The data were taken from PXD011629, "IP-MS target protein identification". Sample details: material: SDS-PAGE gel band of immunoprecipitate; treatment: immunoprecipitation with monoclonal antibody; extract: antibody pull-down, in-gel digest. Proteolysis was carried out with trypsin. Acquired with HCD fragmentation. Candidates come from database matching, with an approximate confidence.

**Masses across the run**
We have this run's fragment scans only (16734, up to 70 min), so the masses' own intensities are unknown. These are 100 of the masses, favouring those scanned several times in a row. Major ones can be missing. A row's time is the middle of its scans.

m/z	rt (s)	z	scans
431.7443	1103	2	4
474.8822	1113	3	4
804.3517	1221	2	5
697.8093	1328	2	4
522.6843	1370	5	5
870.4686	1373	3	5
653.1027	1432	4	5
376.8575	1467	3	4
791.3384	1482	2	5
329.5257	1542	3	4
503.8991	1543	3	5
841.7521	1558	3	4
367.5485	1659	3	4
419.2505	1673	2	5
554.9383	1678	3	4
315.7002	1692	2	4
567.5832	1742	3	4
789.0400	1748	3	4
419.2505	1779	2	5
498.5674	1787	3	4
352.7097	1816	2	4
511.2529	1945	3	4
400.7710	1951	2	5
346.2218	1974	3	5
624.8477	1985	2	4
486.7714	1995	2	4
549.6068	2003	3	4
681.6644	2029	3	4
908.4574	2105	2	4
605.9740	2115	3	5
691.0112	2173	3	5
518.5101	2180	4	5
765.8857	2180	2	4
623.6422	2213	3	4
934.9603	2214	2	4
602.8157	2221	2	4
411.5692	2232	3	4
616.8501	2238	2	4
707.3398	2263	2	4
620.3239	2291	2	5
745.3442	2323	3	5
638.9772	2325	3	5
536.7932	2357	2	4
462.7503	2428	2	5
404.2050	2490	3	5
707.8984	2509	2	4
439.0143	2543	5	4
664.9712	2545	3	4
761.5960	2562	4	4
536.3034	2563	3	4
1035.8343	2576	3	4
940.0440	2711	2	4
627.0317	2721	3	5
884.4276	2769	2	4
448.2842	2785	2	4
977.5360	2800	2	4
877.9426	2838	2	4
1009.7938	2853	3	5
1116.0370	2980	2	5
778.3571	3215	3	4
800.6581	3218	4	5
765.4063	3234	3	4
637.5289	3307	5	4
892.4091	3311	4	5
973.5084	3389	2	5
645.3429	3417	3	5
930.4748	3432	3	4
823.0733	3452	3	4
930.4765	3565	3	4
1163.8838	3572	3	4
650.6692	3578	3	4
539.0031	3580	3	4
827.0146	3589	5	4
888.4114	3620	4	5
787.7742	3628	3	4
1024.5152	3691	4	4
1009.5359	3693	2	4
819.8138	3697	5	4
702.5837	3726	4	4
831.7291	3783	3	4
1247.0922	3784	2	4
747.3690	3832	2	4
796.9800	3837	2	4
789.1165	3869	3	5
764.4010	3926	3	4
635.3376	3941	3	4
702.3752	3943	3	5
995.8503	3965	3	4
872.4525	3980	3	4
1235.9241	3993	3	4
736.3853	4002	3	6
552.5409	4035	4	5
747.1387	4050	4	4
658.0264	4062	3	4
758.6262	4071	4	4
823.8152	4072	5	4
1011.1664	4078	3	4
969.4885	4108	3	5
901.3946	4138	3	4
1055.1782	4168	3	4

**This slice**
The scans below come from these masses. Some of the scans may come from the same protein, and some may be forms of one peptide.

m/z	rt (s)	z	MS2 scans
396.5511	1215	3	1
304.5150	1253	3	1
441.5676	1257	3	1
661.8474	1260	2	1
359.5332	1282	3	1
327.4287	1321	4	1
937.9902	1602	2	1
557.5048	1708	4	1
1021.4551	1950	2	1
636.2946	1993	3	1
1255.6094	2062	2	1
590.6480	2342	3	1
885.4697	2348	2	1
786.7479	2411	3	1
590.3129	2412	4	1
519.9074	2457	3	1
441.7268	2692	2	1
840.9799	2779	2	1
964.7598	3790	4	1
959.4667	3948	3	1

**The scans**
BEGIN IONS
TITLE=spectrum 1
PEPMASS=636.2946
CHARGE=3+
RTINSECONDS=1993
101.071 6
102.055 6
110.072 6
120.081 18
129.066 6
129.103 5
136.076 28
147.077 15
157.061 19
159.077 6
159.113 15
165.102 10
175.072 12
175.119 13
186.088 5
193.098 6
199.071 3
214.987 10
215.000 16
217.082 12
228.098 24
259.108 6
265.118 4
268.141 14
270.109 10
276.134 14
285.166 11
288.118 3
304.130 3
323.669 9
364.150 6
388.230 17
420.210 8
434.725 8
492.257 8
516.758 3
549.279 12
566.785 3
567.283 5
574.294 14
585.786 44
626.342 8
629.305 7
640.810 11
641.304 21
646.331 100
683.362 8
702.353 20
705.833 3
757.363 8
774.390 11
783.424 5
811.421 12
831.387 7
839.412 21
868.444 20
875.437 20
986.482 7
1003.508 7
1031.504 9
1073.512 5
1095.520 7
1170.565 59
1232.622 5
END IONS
Assignments: 175.12 y1; 388.23 y3; 574.29 y5; 702.35 y6; 839.41 y7; 420.21 y7++; 986.48 y8; 1073.51 y9; 1170.57 y10; 585.79 y10++; 831.39 y14++; 175.07 b2; 640.81 y11-H2O++; 641.30 y11-NH3++; 157.06 b2-H2O; 228.10 b3-H2O; 147.08 a2; 159.08 internal SA; 199.07 internal SE-H2O; 217.08 internal SE; 270.11 internal ASE-H2O; 276.13 internal FQ; 288.12 internal ASE; 364.15 internal SEF; 101.07 Imm-Q; 102.06 Imm-E; 110.07 Imm-H; 120.08 Imm-F
Interpretation: SSASEFQPSFHQADNVR
Estimated confidence: 99%
Next best: -

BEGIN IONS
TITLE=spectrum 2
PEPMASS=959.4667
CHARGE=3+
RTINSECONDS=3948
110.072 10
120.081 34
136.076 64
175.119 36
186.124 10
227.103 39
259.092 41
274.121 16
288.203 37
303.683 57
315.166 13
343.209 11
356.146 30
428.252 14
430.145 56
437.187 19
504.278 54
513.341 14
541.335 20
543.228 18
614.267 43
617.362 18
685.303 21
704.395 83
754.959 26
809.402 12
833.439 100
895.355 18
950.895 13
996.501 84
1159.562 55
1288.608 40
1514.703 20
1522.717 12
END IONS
Assignments: 175.12 y1; 288.20 y2; 504.28 y4; 617.36 y5; 704.40 y6; 833.44 y7; 996.50 y8; 1159.56 y9; 1288.61 y10; 1514.70 y12; 541.34 b5; 513.34 a5; 227.10 internal PE; 259.09 internal EE; 315.17 internal SQV; 356.15 internal PEE; 428.25 internal LSQV; 120.08 Imm-F; 136.08 Imm-Y
Interpretation: ILSQVLFTETDDPEEYYESLSELR
Estimated confidence: 90%
Next best: -

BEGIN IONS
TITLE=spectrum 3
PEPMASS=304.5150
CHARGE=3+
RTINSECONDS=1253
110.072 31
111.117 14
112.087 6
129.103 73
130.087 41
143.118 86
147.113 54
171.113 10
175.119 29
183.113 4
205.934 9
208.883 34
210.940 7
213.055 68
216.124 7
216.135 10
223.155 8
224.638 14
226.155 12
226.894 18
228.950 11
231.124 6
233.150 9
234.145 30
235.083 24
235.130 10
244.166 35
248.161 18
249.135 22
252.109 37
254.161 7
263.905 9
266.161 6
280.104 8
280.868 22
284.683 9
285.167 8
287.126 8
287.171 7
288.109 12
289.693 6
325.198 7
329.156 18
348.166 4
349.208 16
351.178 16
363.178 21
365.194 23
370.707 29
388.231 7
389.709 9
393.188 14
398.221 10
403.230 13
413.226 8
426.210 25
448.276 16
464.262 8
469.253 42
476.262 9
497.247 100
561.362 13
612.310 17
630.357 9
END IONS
Assignments: 147.11 y1; 248.16 y2; 349.21 y3; 448.28 y4; 561.36 y5; 351.18 b3; 464.26 b4; 129.10 y1-H2O; 130.09 y1-NH3; 398.22 y7-NH3++; 110.07 Imm-H
Interpretation: VNHIVTTK
Estimated confidence: 99%
Next best: -

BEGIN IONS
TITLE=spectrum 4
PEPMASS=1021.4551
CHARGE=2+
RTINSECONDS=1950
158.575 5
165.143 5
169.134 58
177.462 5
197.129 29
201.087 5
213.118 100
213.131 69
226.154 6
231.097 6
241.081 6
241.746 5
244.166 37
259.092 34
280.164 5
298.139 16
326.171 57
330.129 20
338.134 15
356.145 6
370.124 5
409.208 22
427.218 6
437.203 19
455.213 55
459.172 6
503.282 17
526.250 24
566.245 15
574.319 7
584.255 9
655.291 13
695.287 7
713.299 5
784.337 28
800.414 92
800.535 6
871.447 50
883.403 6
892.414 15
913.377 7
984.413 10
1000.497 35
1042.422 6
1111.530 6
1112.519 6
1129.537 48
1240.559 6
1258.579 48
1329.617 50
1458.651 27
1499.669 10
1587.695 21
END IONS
Assignments: 244.17 y2; 503.28 y5; 574.32 y6; 800.41 y8; 871.45 y9; 1000.50 y10; 1129.54 y11; 1258.58 y12; 1329.62 y13; 1458.65 y14; 1587.70 y15; 892.41 y17++; 259.09 b2; 356.15 b3; 455.21 b4; 584.26 b5; 713.30 b6; 784.34 b7; 913.38 b8; 1042.42 b9; 226.15 y2-H2O; 1111.53 y11-H2O; 1112.52 y11-NH3; 1240.56 y12-H2O; 883.40 y17-H2O++; 241.08 b2-H2O; 338.13 b3-H2O; 437.20 b4-H2O; 566.25 b5-H2O; 695.29 b6-H2O; 231.10 a2; 427.22 a4; 169.13 internal PV-CO; 197.13 internal PV; 201.09 internal EA; 298.14 internal EAP; 326.17 internal EPV; 330.13 internal EEA; 459.17 internal EEAE; 526.25 internal PVEEA; 655.29 internal PVEEAE
Interpretation: EEPVEEAEEEAPEASTAPK
Estimated confidence: 99%
Next best: -

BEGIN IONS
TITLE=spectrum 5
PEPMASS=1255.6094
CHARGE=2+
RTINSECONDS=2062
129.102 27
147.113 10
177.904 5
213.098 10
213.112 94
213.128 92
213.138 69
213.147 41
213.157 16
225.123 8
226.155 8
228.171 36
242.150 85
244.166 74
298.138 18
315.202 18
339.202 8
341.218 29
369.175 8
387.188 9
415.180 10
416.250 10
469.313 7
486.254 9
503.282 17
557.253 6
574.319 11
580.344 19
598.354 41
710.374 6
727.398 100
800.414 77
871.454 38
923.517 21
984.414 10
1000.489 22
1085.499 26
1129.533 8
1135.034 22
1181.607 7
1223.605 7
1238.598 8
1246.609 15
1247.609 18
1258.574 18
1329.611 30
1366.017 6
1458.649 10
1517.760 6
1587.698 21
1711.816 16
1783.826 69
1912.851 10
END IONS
Relative to scan 4, the neutral mass is about 468.31 Da heavier. Recurring here: that scan's y8, y9, y10, y11, y12, y13, y14 and y15. Shifted by that mass: that scan's b2 to 727.40 (b6 here), b4 to 923.52 (b8 here), b6 to 1181.61 (b10 here).
Assignments: 147.11 y1; 244.17 y2; 315.20 y3; 416.25 y4; 503.28 y5; 574.32 y6; 800.41 y8; 871.45 y9; 1000.49 y10; 1129.53 y11; 1258.57 y12; 1329.61 y13; 1458.65 y14; 1587.70 y15; 1783.83 y17; 1912.85 y18; 1085.50 y20++; 1135.03 y21++; 242.15 b2; 341.22 b3; 469.31 b4; 598.35 b5; 727.40 b6; 923.52 b8; 1181.61 b10; 129.10 y1-H2O; 226.16 y2-H2O; 486.25 y5-NH3; 225.12 b2-NH3; 580.34 b5-H2O; 710.37 b6-NH3; 1246.61 parent-H2O++; 228.17 internal VK; 298.14 internal EAP; 369.18 internal APEA; 387.19 internal KEE; 557.25 internal PEASTA
Interpretation: IQVKEEPVEEAEEEAPEASTAPK
Estimated confidence: 99%
Next best: -

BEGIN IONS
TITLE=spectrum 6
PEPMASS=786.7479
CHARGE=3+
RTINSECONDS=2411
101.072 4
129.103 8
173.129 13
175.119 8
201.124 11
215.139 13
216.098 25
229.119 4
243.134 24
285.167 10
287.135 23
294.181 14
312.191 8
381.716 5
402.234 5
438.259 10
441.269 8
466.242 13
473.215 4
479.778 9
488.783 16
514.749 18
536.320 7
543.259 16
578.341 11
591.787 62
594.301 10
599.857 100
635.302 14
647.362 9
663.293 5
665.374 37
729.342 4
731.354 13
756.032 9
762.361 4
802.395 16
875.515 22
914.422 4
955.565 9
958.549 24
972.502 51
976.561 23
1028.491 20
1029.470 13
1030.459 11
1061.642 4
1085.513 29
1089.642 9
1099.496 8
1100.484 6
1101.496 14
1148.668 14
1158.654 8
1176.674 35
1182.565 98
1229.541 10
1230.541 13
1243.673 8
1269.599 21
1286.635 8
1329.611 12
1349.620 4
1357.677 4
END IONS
Assignments: 175.12 y1; 466.24 y4; 594.30 y5; 731.35 y6; 802.40 y7; 1028.49 y9; 514.75 y9++; 1085.51 y10; 543.26 y10++; 1182.57 y11; 591.79 y11++; 1269.60 y12; 635.30 y12++; 285.17 b2; 578.34 b5; 665.37 b6; 381.72 b7++; 875.52 b8; 438.26 b8++; 976.56 b9; 488.78 b9++; 1089.64 b10; 1176.67 b11; 647.36 b6-H2O; 958.55 b9-H2O; 479.78 b9-H2O++; 536.32 b10-H2O++; 1158.65 b11-H2O; 1061.64 a10; 173.13 internal LS-CO; 201.12 internal LS; 215.14 internal LT; 294.18 internal PPV; 312.19 internal PLT; 101.07 Imm-Q
Interpretation: RQPPVSPLTLSPGPEAHQGFSR
Estimated confidence: 99%
Next best: -

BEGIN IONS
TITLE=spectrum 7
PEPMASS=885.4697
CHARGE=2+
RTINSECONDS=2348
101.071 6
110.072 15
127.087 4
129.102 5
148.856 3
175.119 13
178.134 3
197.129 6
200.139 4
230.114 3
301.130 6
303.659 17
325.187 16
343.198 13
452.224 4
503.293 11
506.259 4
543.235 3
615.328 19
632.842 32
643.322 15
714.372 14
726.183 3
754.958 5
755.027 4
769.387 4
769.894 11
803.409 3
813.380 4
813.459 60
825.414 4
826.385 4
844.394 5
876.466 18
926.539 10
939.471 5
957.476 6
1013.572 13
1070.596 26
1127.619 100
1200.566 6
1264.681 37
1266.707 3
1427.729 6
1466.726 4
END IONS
Assignments: 175.12 y1; 503.29 y4; 813.46 y7; 926.54 y8; 1013.57 y9; 1070.60 y10; 1127.62 y11; 1264.68 y12; 632.84 y12++; 1427.73 y13; 714.37 y13++; 343.20 b3; 506.26 b4; 643.32 b5; 844.39 b8; 957.48 b9; 769.89 y14-NH3++; 197.13 b2-H2O; 325.19 b3-H2O; 826.39 b8-H2O; 939.47 b9-H2O; 615.33 a5; 876.47 parent-H2O++; 230.11 internal TQ; 301.13 internal YH; 101.07 Imm-Q; 110.07 Imm-H
Interpretation: LTQYHGGSLPNVSQLR
Estimated confidence: 99%
Next best: -

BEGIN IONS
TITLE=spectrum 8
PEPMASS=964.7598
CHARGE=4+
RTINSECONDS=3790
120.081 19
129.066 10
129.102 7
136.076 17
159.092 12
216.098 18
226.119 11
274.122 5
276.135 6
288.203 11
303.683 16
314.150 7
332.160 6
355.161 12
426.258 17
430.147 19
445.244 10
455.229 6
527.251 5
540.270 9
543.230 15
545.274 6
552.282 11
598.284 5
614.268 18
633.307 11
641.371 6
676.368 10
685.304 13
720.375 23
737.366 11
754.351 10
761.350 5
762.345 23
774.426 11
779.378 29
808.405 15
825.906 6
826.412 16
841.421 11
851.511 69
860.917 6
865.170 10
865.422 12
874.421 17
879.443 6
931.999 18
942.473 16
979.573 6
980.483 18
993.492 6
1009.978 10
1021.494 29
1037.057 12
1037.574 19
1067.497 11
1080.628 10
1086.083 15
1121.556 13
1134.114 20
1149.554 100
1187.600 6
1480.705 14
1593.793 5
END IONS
Assignments: 641.37 y5; 851.51 y7; 426.26 y7++; 979.57 y8; 1080.63 y9; 774.43 y13++; 1037.06 y18++; 1134.11 y20++; 216.10 b2; 676.37 b6; 545.27 b5-H2O; 332.16 internal YPA; 355.16 internal PQE; 445.24 internal SFLP; 455.23 internal PPPY; 552.28 internal PPPPY; 598.28 internal PTEAQA; 120.08 Imm-F; 136.08 Imm-Y
Interpretation: SQLSFLPTEAQAQVSPPPPYPAPQELTQPLLQQPR picked at isotope +2
Estimated confidence: 90%
Next best: -

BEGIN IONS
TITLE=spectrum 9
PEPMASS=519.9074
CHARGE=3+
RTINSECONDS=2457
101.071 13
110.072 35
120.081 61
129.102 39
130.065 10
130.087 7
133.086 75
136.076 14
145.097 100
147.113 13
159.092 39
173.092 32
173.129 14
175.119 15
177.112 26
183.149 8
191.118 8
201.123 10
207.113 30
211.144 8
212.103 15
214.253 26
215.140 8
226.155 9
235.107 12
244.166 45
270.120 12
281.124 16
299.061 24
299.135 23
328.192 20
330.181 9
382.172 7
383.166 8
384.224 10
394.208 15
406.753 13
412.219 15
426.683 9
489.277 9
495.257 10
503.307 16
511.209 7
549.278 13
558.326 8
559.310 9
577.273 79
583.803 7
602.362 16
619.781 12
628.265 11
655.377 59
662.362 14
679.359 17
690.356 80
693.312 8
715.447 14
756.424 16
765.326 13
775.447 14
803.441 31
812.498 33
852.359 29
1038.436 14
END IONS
Assignments: 270.12 y2; 628.27 y5; 765.33 y6; 383.17 y6++; 852.36 y7; 426.68 y7++; 1038.44 y8; 619.78 y10++; 693.31 y11++; 173.09 b2; 511.21 y8-NH3++; 145.10 a2; 101.07 Imm-Q; 110.07 Imm-H; 120.08 Imm-F; 159.09 Imm-W
Interpretation: TAFSLWSHEQTHN
Estimated confidence: 99%
Next best: -

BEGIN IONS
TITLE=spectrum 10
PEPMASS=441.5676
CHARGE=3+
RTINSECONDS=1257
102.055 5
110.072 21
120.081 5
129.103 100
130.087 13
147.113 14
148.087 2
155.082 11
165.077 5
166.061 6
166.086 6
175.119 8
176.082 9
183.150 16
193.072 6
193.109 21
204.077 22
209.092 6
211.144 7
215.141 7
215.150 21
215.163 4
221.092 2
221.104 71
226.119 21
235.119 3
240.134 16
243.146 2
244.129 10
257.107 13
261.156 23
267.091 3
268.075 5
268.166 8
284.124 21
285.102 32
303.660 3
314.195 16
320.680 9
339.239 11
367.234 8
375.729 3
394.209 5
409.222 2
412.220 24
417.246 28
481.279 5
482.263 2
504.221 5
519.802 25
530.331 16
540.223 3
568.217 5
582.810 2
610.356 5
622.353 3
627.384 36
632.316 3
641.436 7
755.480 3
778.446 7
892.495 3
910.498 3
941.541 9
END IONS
Assignments: 147.11 y1; 261.16 y2; 417.25 y4; 530.33 y5; 627.38 y6; 314.20 y6++; 755.48 y7; 941.54 y9; 519.80 y10++; 285.10 b2; 568.22 b5; 129.10 y1-H2O; 130.09 y1-NH3; 243.15 y2-H2O; 244.13 y2-NH3; 610.36 y6-NH3; 221.10 b2-CH4SO; 267.09 b2-H2O; 504.22 b5-CH4SO; 632.32 b6-CH4SO; 257.11 a2; 540.22 a5; 268.17 internal PLG; 284.12 internal PGE; 339.24 internal KPL; 367.23 internal PLGV; 412.22 internal PGEK; 481.28 internal PLGVN; 622.35 internal PGEKPL; 102.06 Imm-E; 110.07 Imm-H
Interpretation: M[Oxidation]HPGEKPLGVNK
Estimated confidence: 99%
Next best: -

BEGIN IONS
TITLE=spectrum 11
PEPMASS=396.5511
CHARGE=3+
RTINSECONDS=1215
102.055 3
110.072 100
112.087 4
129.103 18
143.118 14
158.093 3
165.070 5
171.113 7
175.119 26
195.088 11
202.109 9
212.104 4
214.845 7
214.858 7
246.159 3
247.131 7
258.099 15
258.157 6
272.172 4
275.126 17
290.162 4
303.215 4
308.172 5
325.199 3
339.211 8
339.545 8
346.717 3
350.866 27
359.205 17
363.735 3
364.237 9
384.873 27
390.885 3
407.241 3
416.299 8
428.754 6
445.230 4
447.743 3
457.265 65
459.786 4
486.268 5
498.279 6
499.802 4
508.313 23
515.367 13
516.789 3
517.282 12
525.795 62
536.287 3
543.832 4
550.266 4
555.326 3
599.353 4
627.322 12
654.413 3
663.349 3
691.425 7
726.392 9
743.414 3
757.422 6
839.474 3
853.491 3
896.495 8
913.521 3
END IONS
Assignments: 175.12 y1; 359.21 y3; 258.16 y4++; 743.41 y6; 428.75 y7++; 913.52 y8; 457.27 y8++; 525.80 y9++; 350.87 y9+++; 275.13 b2; 445.23 b4; 158.09 y1-NH3; 498.28 y4-NH3; 627.32 y5-NH3; 726.39 y6-NH3; 839.47 y7-NH3; 896.50 y8-NH3; 516.79 y9-H2O++; 517.28 y9-NH3++; 247.13 a2; 143.12 internal GL-CO; 171.11 internal GL; 195.09 internal HG; 308.17 internal HGL; 407.24 internal HGLV; 102.06 Imm-E; 110.07 Imm-H; 112.09 Imm-R-NH3
Interpretation: HHGLVERPSR
Estimated confidence: 99%
Next best: -

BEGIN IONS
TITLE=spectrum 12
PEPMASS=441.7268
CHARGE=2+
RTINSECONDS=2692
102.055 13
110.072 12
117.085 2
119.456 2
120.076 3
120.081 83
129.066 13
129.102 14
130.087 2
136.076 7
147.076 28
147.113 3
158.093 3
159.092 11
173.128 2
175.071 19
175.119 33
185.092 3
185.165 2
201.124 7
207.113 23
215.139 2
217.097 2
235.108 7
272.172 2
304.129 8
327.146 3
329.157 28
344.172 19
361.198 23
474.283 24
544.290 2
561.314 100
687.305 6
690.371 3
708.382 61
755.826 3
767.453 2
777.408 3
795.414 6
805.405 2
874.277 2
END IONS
Assignments: 175.12 y1; 361.20 y2; 474.28 y3; 561.31 y4; 708.38 y5; 795.41 y6; 175.07 b2; 158.09 y1-NH3; 344.17 y2-NH3; 544.29 y4-NH3; 690.37 y5-H2O; 777.41 y6-H2O; 304.13 b3-H2O; 147.08 a2; 173.13 internal SI-CO; 201.12 internal SI; 207.11 internal SF-CO; 217.10 internal SF-H2O; 235.11 internal SF; 120.08 Imm-F; 159.09 Imm-W
Interpretation: SSFSIWR
Estimated confidence: 99%
Next best: -

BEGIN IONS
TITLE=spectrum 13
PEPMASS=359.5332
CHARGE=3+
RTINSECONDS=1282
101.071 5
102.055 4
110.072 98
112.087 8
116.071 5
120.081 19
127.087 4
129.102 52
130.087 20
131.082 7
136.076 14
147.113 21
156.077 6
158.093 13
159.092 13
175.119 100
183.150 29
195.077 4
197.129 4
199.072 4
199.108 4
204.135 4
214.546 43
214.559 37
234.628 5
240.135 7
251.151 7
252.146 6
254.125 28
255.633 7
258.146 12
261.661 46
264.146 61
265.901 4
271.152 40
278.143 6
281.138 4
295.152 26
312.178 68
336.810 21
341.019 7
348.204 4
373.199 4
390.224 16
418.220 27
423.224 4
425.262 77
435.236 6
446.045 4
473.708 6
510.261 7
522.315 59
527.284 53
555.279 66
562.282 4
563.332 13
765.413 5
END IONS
Assignments: 175.12 y1; 312.18 y2; 425.26 y3; 522.32 y4; 261.66 y4++; 271.15 b2; 418.22 b3; 555.28 b4; 278.14 b4++; 765.41 b6; 158.09 y1-NH3; 295.15 y2-NH3; 254.13 b2-NH3; 390.22 a3; 527.28 a4; 251.15 internal LH; 348.20 internal HPL; 110.07 Imm-H; 112.09 Imm-R-NH3; 120.08 Imm-F
Interpretation: NRFHPLHR
Estimated confidence: 99%
Next best: -

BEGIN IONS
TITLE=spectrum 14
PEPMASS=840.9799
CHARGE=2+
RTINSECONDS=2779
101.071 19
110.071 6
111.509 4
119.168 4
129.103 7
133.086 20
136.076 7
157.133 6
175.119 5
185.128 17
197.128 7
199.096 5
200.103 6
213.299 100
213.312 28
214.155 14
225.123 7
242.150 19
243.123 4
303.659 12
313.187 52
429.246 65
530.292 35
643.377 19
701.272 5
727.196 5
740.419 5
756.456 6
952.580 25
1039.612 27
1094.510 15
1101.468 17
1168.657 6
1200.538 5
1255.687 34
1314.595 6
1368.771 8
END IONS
Assignments: 429.25 y4; 530.29 y5; 643.38 y6; 756.46 y7; 952.58 y9; 1039.61 y10; 1168.66 y11; 1255.69 y12; 1368.77 y13; 185.13 b2; 313.19 b3; 129.10 y1-H2O; 157.13 a2; 197.13 internal PV; 200.10 internal AQ; 214.16 internal QL-CO; 242.15 internal QL; 101.07 Imm-Q
Interpretation: IAQLSESPVILTPNAK
Estimated confidence: 99%
Next best: -

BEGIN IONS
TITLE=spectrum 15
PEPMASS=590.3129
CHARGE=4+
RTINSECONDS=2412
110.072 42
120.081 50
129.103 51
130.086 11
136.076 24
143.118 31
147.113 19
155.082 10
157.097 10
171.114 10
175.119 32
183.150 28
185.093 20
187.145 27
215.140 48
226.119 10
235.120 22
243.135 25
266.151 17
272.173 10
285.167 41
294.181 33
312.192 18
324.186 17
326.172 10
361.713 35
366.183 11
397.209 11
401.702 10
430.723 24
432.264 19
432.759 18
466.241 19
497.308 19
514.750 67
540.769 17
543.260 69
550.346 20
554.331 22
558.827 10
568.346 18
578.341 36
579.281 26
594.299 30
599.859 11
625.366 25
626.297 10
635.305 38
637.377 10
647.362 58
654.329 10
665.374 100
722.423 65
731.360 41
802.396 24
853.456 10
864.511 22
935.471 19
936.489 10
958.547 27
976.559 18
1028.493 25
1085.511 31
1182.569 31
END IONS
Same neutral mass as scan 6, at another charge and at about the same time. Recurring here: scan 6's y6, y7, y9, y9++, y10, y10++, y11 and y12++.
Assignments: 175.12 y1; 466.24 y4; 594.30 y5; 731.36 y6; 366.18 y6++; 802.40 y7; 401.70 y7++; 1028.49 y9; 514.75 y9++; 1085.51 y10; 543.26 y10++; 1182.57 y11; 635.31 y12++; 285.17 b2; 578.34 b5; 665.37 b6; 976.56 b9; 626.30 y12-H2O++; 647.36 b6-H2O; 324.19 b6-H2O++; 958.55 b9-H2O; 550.35 a5; 637.38 a6; 155.08 internal PG; 157.10 internal SP-CO; 185.09 internal SP; 187.15 internal LT-CO; 215.14 internal LT; 226.12 internal QP; 294.18 internal PPV; 312.19 internal PLT; 110.07 Imm-H; 120.08 Imm-F
Interpretation: RQPPVSPLTLSPGPEAHQGFSR
Estimated confidence: 99%
Next best: -

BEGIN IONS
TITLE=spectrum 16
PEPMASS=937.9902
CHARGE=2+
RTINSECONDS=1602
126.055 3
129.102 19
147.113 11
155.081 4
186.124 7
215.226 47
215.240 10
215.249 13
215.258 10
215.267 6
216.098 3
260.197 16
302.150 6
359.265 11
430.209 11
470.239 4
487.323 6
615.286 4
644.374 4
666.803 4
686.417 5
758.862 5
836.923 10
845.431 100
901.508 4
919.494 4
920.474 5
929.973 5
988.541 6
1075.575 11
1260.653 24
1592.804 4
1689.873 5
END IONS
Assignments: 147.11 y1; 260.20 y2; 359.27 y3; 487.32 y4; 686.42 y6; 901.51 y8; 988.54 y9; 1075.58 y10; 1260.65 y12; 1592.80 y15; 845.43 y16++; 186.12 b2; 758.86 b15++; 129.10 y1-H2O; 836.92 y16-NH3++; 470.24 b5-NH3; 155.08 internal PG; 216.10 internal QS; 302.15 internal PGF; 430.21 internal PGFQ; 615.29 internal PGFQGQ
Interpretation: GKPGFQGQSSSQAQQVIK
Estimated confidence: 99%
Next best: -

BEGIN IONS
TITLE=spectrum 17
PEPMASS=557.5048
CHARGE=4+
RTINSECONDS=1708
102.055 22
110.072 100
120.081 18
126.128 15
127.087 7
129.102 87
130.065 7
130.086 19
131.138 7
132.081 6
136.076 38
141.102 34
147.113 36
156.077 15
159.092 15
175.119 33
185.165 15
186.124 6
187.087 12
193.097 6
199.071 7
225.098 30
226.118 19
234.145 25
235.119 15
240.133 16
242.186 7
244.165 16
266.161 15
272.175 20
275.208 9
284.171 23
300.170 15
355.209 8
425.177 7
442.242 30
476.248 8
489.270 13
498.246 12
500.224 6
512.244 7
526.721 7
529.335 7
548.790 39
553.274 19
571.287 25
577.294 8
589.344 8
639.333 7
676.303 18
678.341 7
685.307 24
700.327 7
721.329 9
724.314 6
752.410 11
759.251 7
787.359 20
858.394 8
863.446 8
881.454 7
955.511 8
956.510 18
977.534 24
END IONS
Assignments: 147.11 y1; 284.17 y2; 355.21 y3; 442.24 y4; 571.29 y5; 700.33 y6; 787.36 y7; 858.39 y8; 300.17 b2; 512.24 b8++; 685.31 b11++; 129.10 y1-H2O; 130.09 y1-NH3; 266.16 y2-H2O; 553.27 y5-H2O; 676.30 b11-H2O++; 272.18 a2; 425.18 internal ESAH; 500.22 internal SHFQ; 102.06 Imm-E; 110.07 Imm-H; 120.08 Imm-F; 159.09 Imm-W
Interpretation: LWSHFQSHMSQASEESAHK
Estimated confidence: 99%
Next best: -
Looks chimeric with: HPQLLYESK, 2+, precursor 557.80. Ions: 234.15 y2; 235.12 b2; 589.34 b5; 639.33 y5; 752.41 b6; 881.45 b7; 977.53 y8

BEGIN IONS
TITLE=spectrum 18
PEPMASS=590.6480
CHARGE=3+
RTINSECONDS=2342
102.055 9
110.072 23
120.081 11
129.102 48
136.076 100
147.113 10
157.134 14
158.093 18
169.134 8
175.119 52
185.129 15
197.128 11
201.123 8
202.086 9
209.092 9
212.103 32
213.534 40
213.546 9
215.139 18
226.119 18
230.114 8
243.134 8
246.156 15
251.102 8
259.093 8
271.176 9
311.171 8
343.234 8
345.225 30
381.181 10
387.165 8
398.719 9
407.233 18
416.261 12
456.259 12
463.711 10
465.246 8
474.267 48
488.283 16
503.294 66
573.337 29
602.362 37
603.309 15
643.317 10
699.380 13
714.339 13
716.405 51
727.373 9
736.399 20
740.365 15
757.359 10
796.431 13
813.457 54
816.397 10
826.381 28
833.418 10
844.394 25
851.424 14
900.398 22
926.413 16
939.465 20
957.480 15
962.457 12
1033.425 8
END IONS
The same neutral mass as scan 7, in a different charge state and at about the same time. Recurring here: scan 7's b5, b8, b9, y1, y4 and y7.
Assignments: 175.12 y1; 416.26 y3; 503.29 y4; 602.36 y5; 716.41 y6; 813.46 y7; 407.23 y7++; 215.14 b2; 643.32 b5; 757.36 b7; 844.39 b8; 957.48 b9; 158.09 y1-NH3; 271.18 y2-NH3; 699.38 y6-NH3; 796.43 y7-NH3; 398.72 y7-NH3++; 197.13 b2-H2O; 826.38 b8-H2O; 939.47 b9-H2O; 816.40 a8; 201.12 internal SL; 212.10 internal PN; 230.11 internal TQ; 311.17 internal PNV; 110.07 Imm-H; 136.08 Imm-Y
Interpretation: LTQYHGGSLPNVSQLR
Estimated confidence: 99%
Next best: -

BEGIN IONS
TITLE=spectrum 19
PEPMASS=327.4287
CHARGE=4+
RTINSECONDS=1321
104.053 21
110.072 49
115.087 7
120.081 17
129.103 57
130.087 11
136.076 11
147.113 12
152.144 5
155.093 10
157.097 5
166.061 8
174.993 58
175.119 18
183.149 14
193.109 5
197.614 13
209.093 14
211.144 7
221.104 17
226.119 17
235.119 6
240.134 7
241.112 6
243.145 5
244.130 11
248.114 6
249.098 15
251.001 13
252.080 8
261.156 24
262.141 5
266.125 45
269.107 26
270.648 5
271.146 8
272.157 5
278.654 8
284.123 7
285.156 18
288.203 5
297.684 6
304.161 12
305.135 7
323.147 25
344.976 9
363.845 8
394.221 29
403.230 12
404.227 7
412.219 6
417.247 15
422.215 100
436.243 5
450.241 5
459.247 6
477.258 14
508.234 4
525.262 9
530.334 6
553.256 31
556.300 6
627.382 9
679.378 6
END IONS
Against scan 10, the neutral mass is about 16.00 Da lighter. The peaks in common include that scan's y1, y2, y4, y5 and y6. Shifted by that mass: that scan's b2 to 269.11.
Assignments: 147.11 y1; 261.16 y2; 417.25 y4; 530.33 y5; 627.38 y6; 269.11 b2; 129.10 y1-H2O; 130.09 y1-NH3; 243.15 y2-H2O; 244.13 y2-NH3; 241.11 a2; 284.12 internal PGE; 412.22 internal PGEK; 104.05 Imm-M; 110.07 Imm-H
Interpretation: MHPGEKPLGVNK
Estimated confidence: 99%
Next best: -

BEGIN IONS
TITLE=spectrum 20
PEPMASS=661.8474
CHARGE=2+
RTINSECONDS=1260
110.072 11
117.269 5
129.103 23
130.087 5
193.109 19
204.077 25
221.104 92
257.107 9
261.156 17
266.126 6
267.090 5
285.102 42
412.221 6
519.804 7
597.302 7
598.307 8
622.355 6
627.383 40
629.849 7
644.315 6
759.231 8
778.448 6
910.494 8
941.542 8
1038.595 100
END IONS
The same neutral mass as scan 10, in a different charge state and at about the same time. Recurring here: that scan's b2, y2, y6, y9 and y10++.
Assignments: 261.16 y2; 627.38 y6; 941.54 y9; 1038.60 y10; 519.80 y10++; 285.10 b2; 129.10 y1-H2O; 130.09 y1-NH3; 221.10 b2-CH4SO; 267.09 b2-H2O; 257.11 a2; 629.85 parent-CH4SO++; 412.22 internal PGEK; 622.36 internal PGEKPL; 110.07 Imm-H
Interpretation: M[Oxidation]HPGEKPLGVNK
Estimated confidence: 90%
Next best: -

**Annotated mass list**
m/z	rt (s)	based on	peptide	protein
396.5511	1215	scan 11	HHGLVERPSR	CRTC3
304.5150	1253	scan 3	VNHIVTTK	ZBTB21
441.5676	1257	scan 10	M[Oxidation]HPGEKPLGVNK	ZBTB21
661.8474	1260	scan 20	M[Oxidation]HPGEKPLGVNK	ZBTB21
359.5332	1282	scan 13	NRFHPLHR	CRTC3
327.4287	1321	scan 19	MHPGEKPLGVNK	ZBTB21
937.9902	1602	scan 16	GKPGFQGQSSSQAQQVIK	ZBTB21
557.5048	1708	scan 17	LWSHFQSHMSQASEESAHK	ZBTB21
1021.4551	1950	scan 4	EEPVEEAEEEAPEASTAPK	ZBTB21
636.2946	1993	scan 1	SSASEFQPSFHQADNVR	CRTC3
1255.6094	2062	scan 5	IQVKEEPVEEAEEEAPEASTAPK	ZBTB21
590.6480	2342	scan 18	LTQYHGGSLPNVSQLR	CRTC3
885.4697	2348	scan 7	LTQYHGGSLPNVSQLR	CRTC3
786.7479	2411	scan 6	RQPPVSPLTLSPGPEAHQGFSR	CRTC3
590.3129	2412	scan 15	RQPPVSPLTLSPGPEAHQGFSR	CRTC3
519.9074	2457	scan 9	TAFSLWSHEQTHN	ZBTB21
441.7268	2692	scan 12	SSFSIWR	ZBTB21
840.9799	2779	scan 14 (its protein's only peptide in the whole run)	IAQLSESPVILTPNAK	ARHGAP11A (rests on one peptide)
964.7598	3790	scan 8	SQLSFLPTEAQAQVSPPPPYPAPQELTQPLLQQPR picked at isotope +2	CRTC3
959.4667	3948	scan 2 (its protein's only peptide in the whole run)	ILSQVLFTETDDPEEYYESLSELR	JMY (rests on one peptide)

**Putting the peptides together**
- Scans 1, 6, 7, 8, 11, 13, 15 and 18: 6 peptides of CREB-regulated transcription coactivator 3 (CRTC3, Q6UUV7, Homo sapiens). These scans cover residues 55-87, 91-108, 386-407 and 429-463 of its 619 residues.
- Scans 3, 4, 5, 9, 10, 12, 16, 17, 19 and 20: 8 peptides of Zinc finger and BTB domain-containing protein 21 (ZBTB21, Q9ULJ3, Homo sapiens). These scans cover residues 642-659, 691-702, 786-792, 835-842, 876-898, 952-970 and 1054-1066 of its 1066 residues.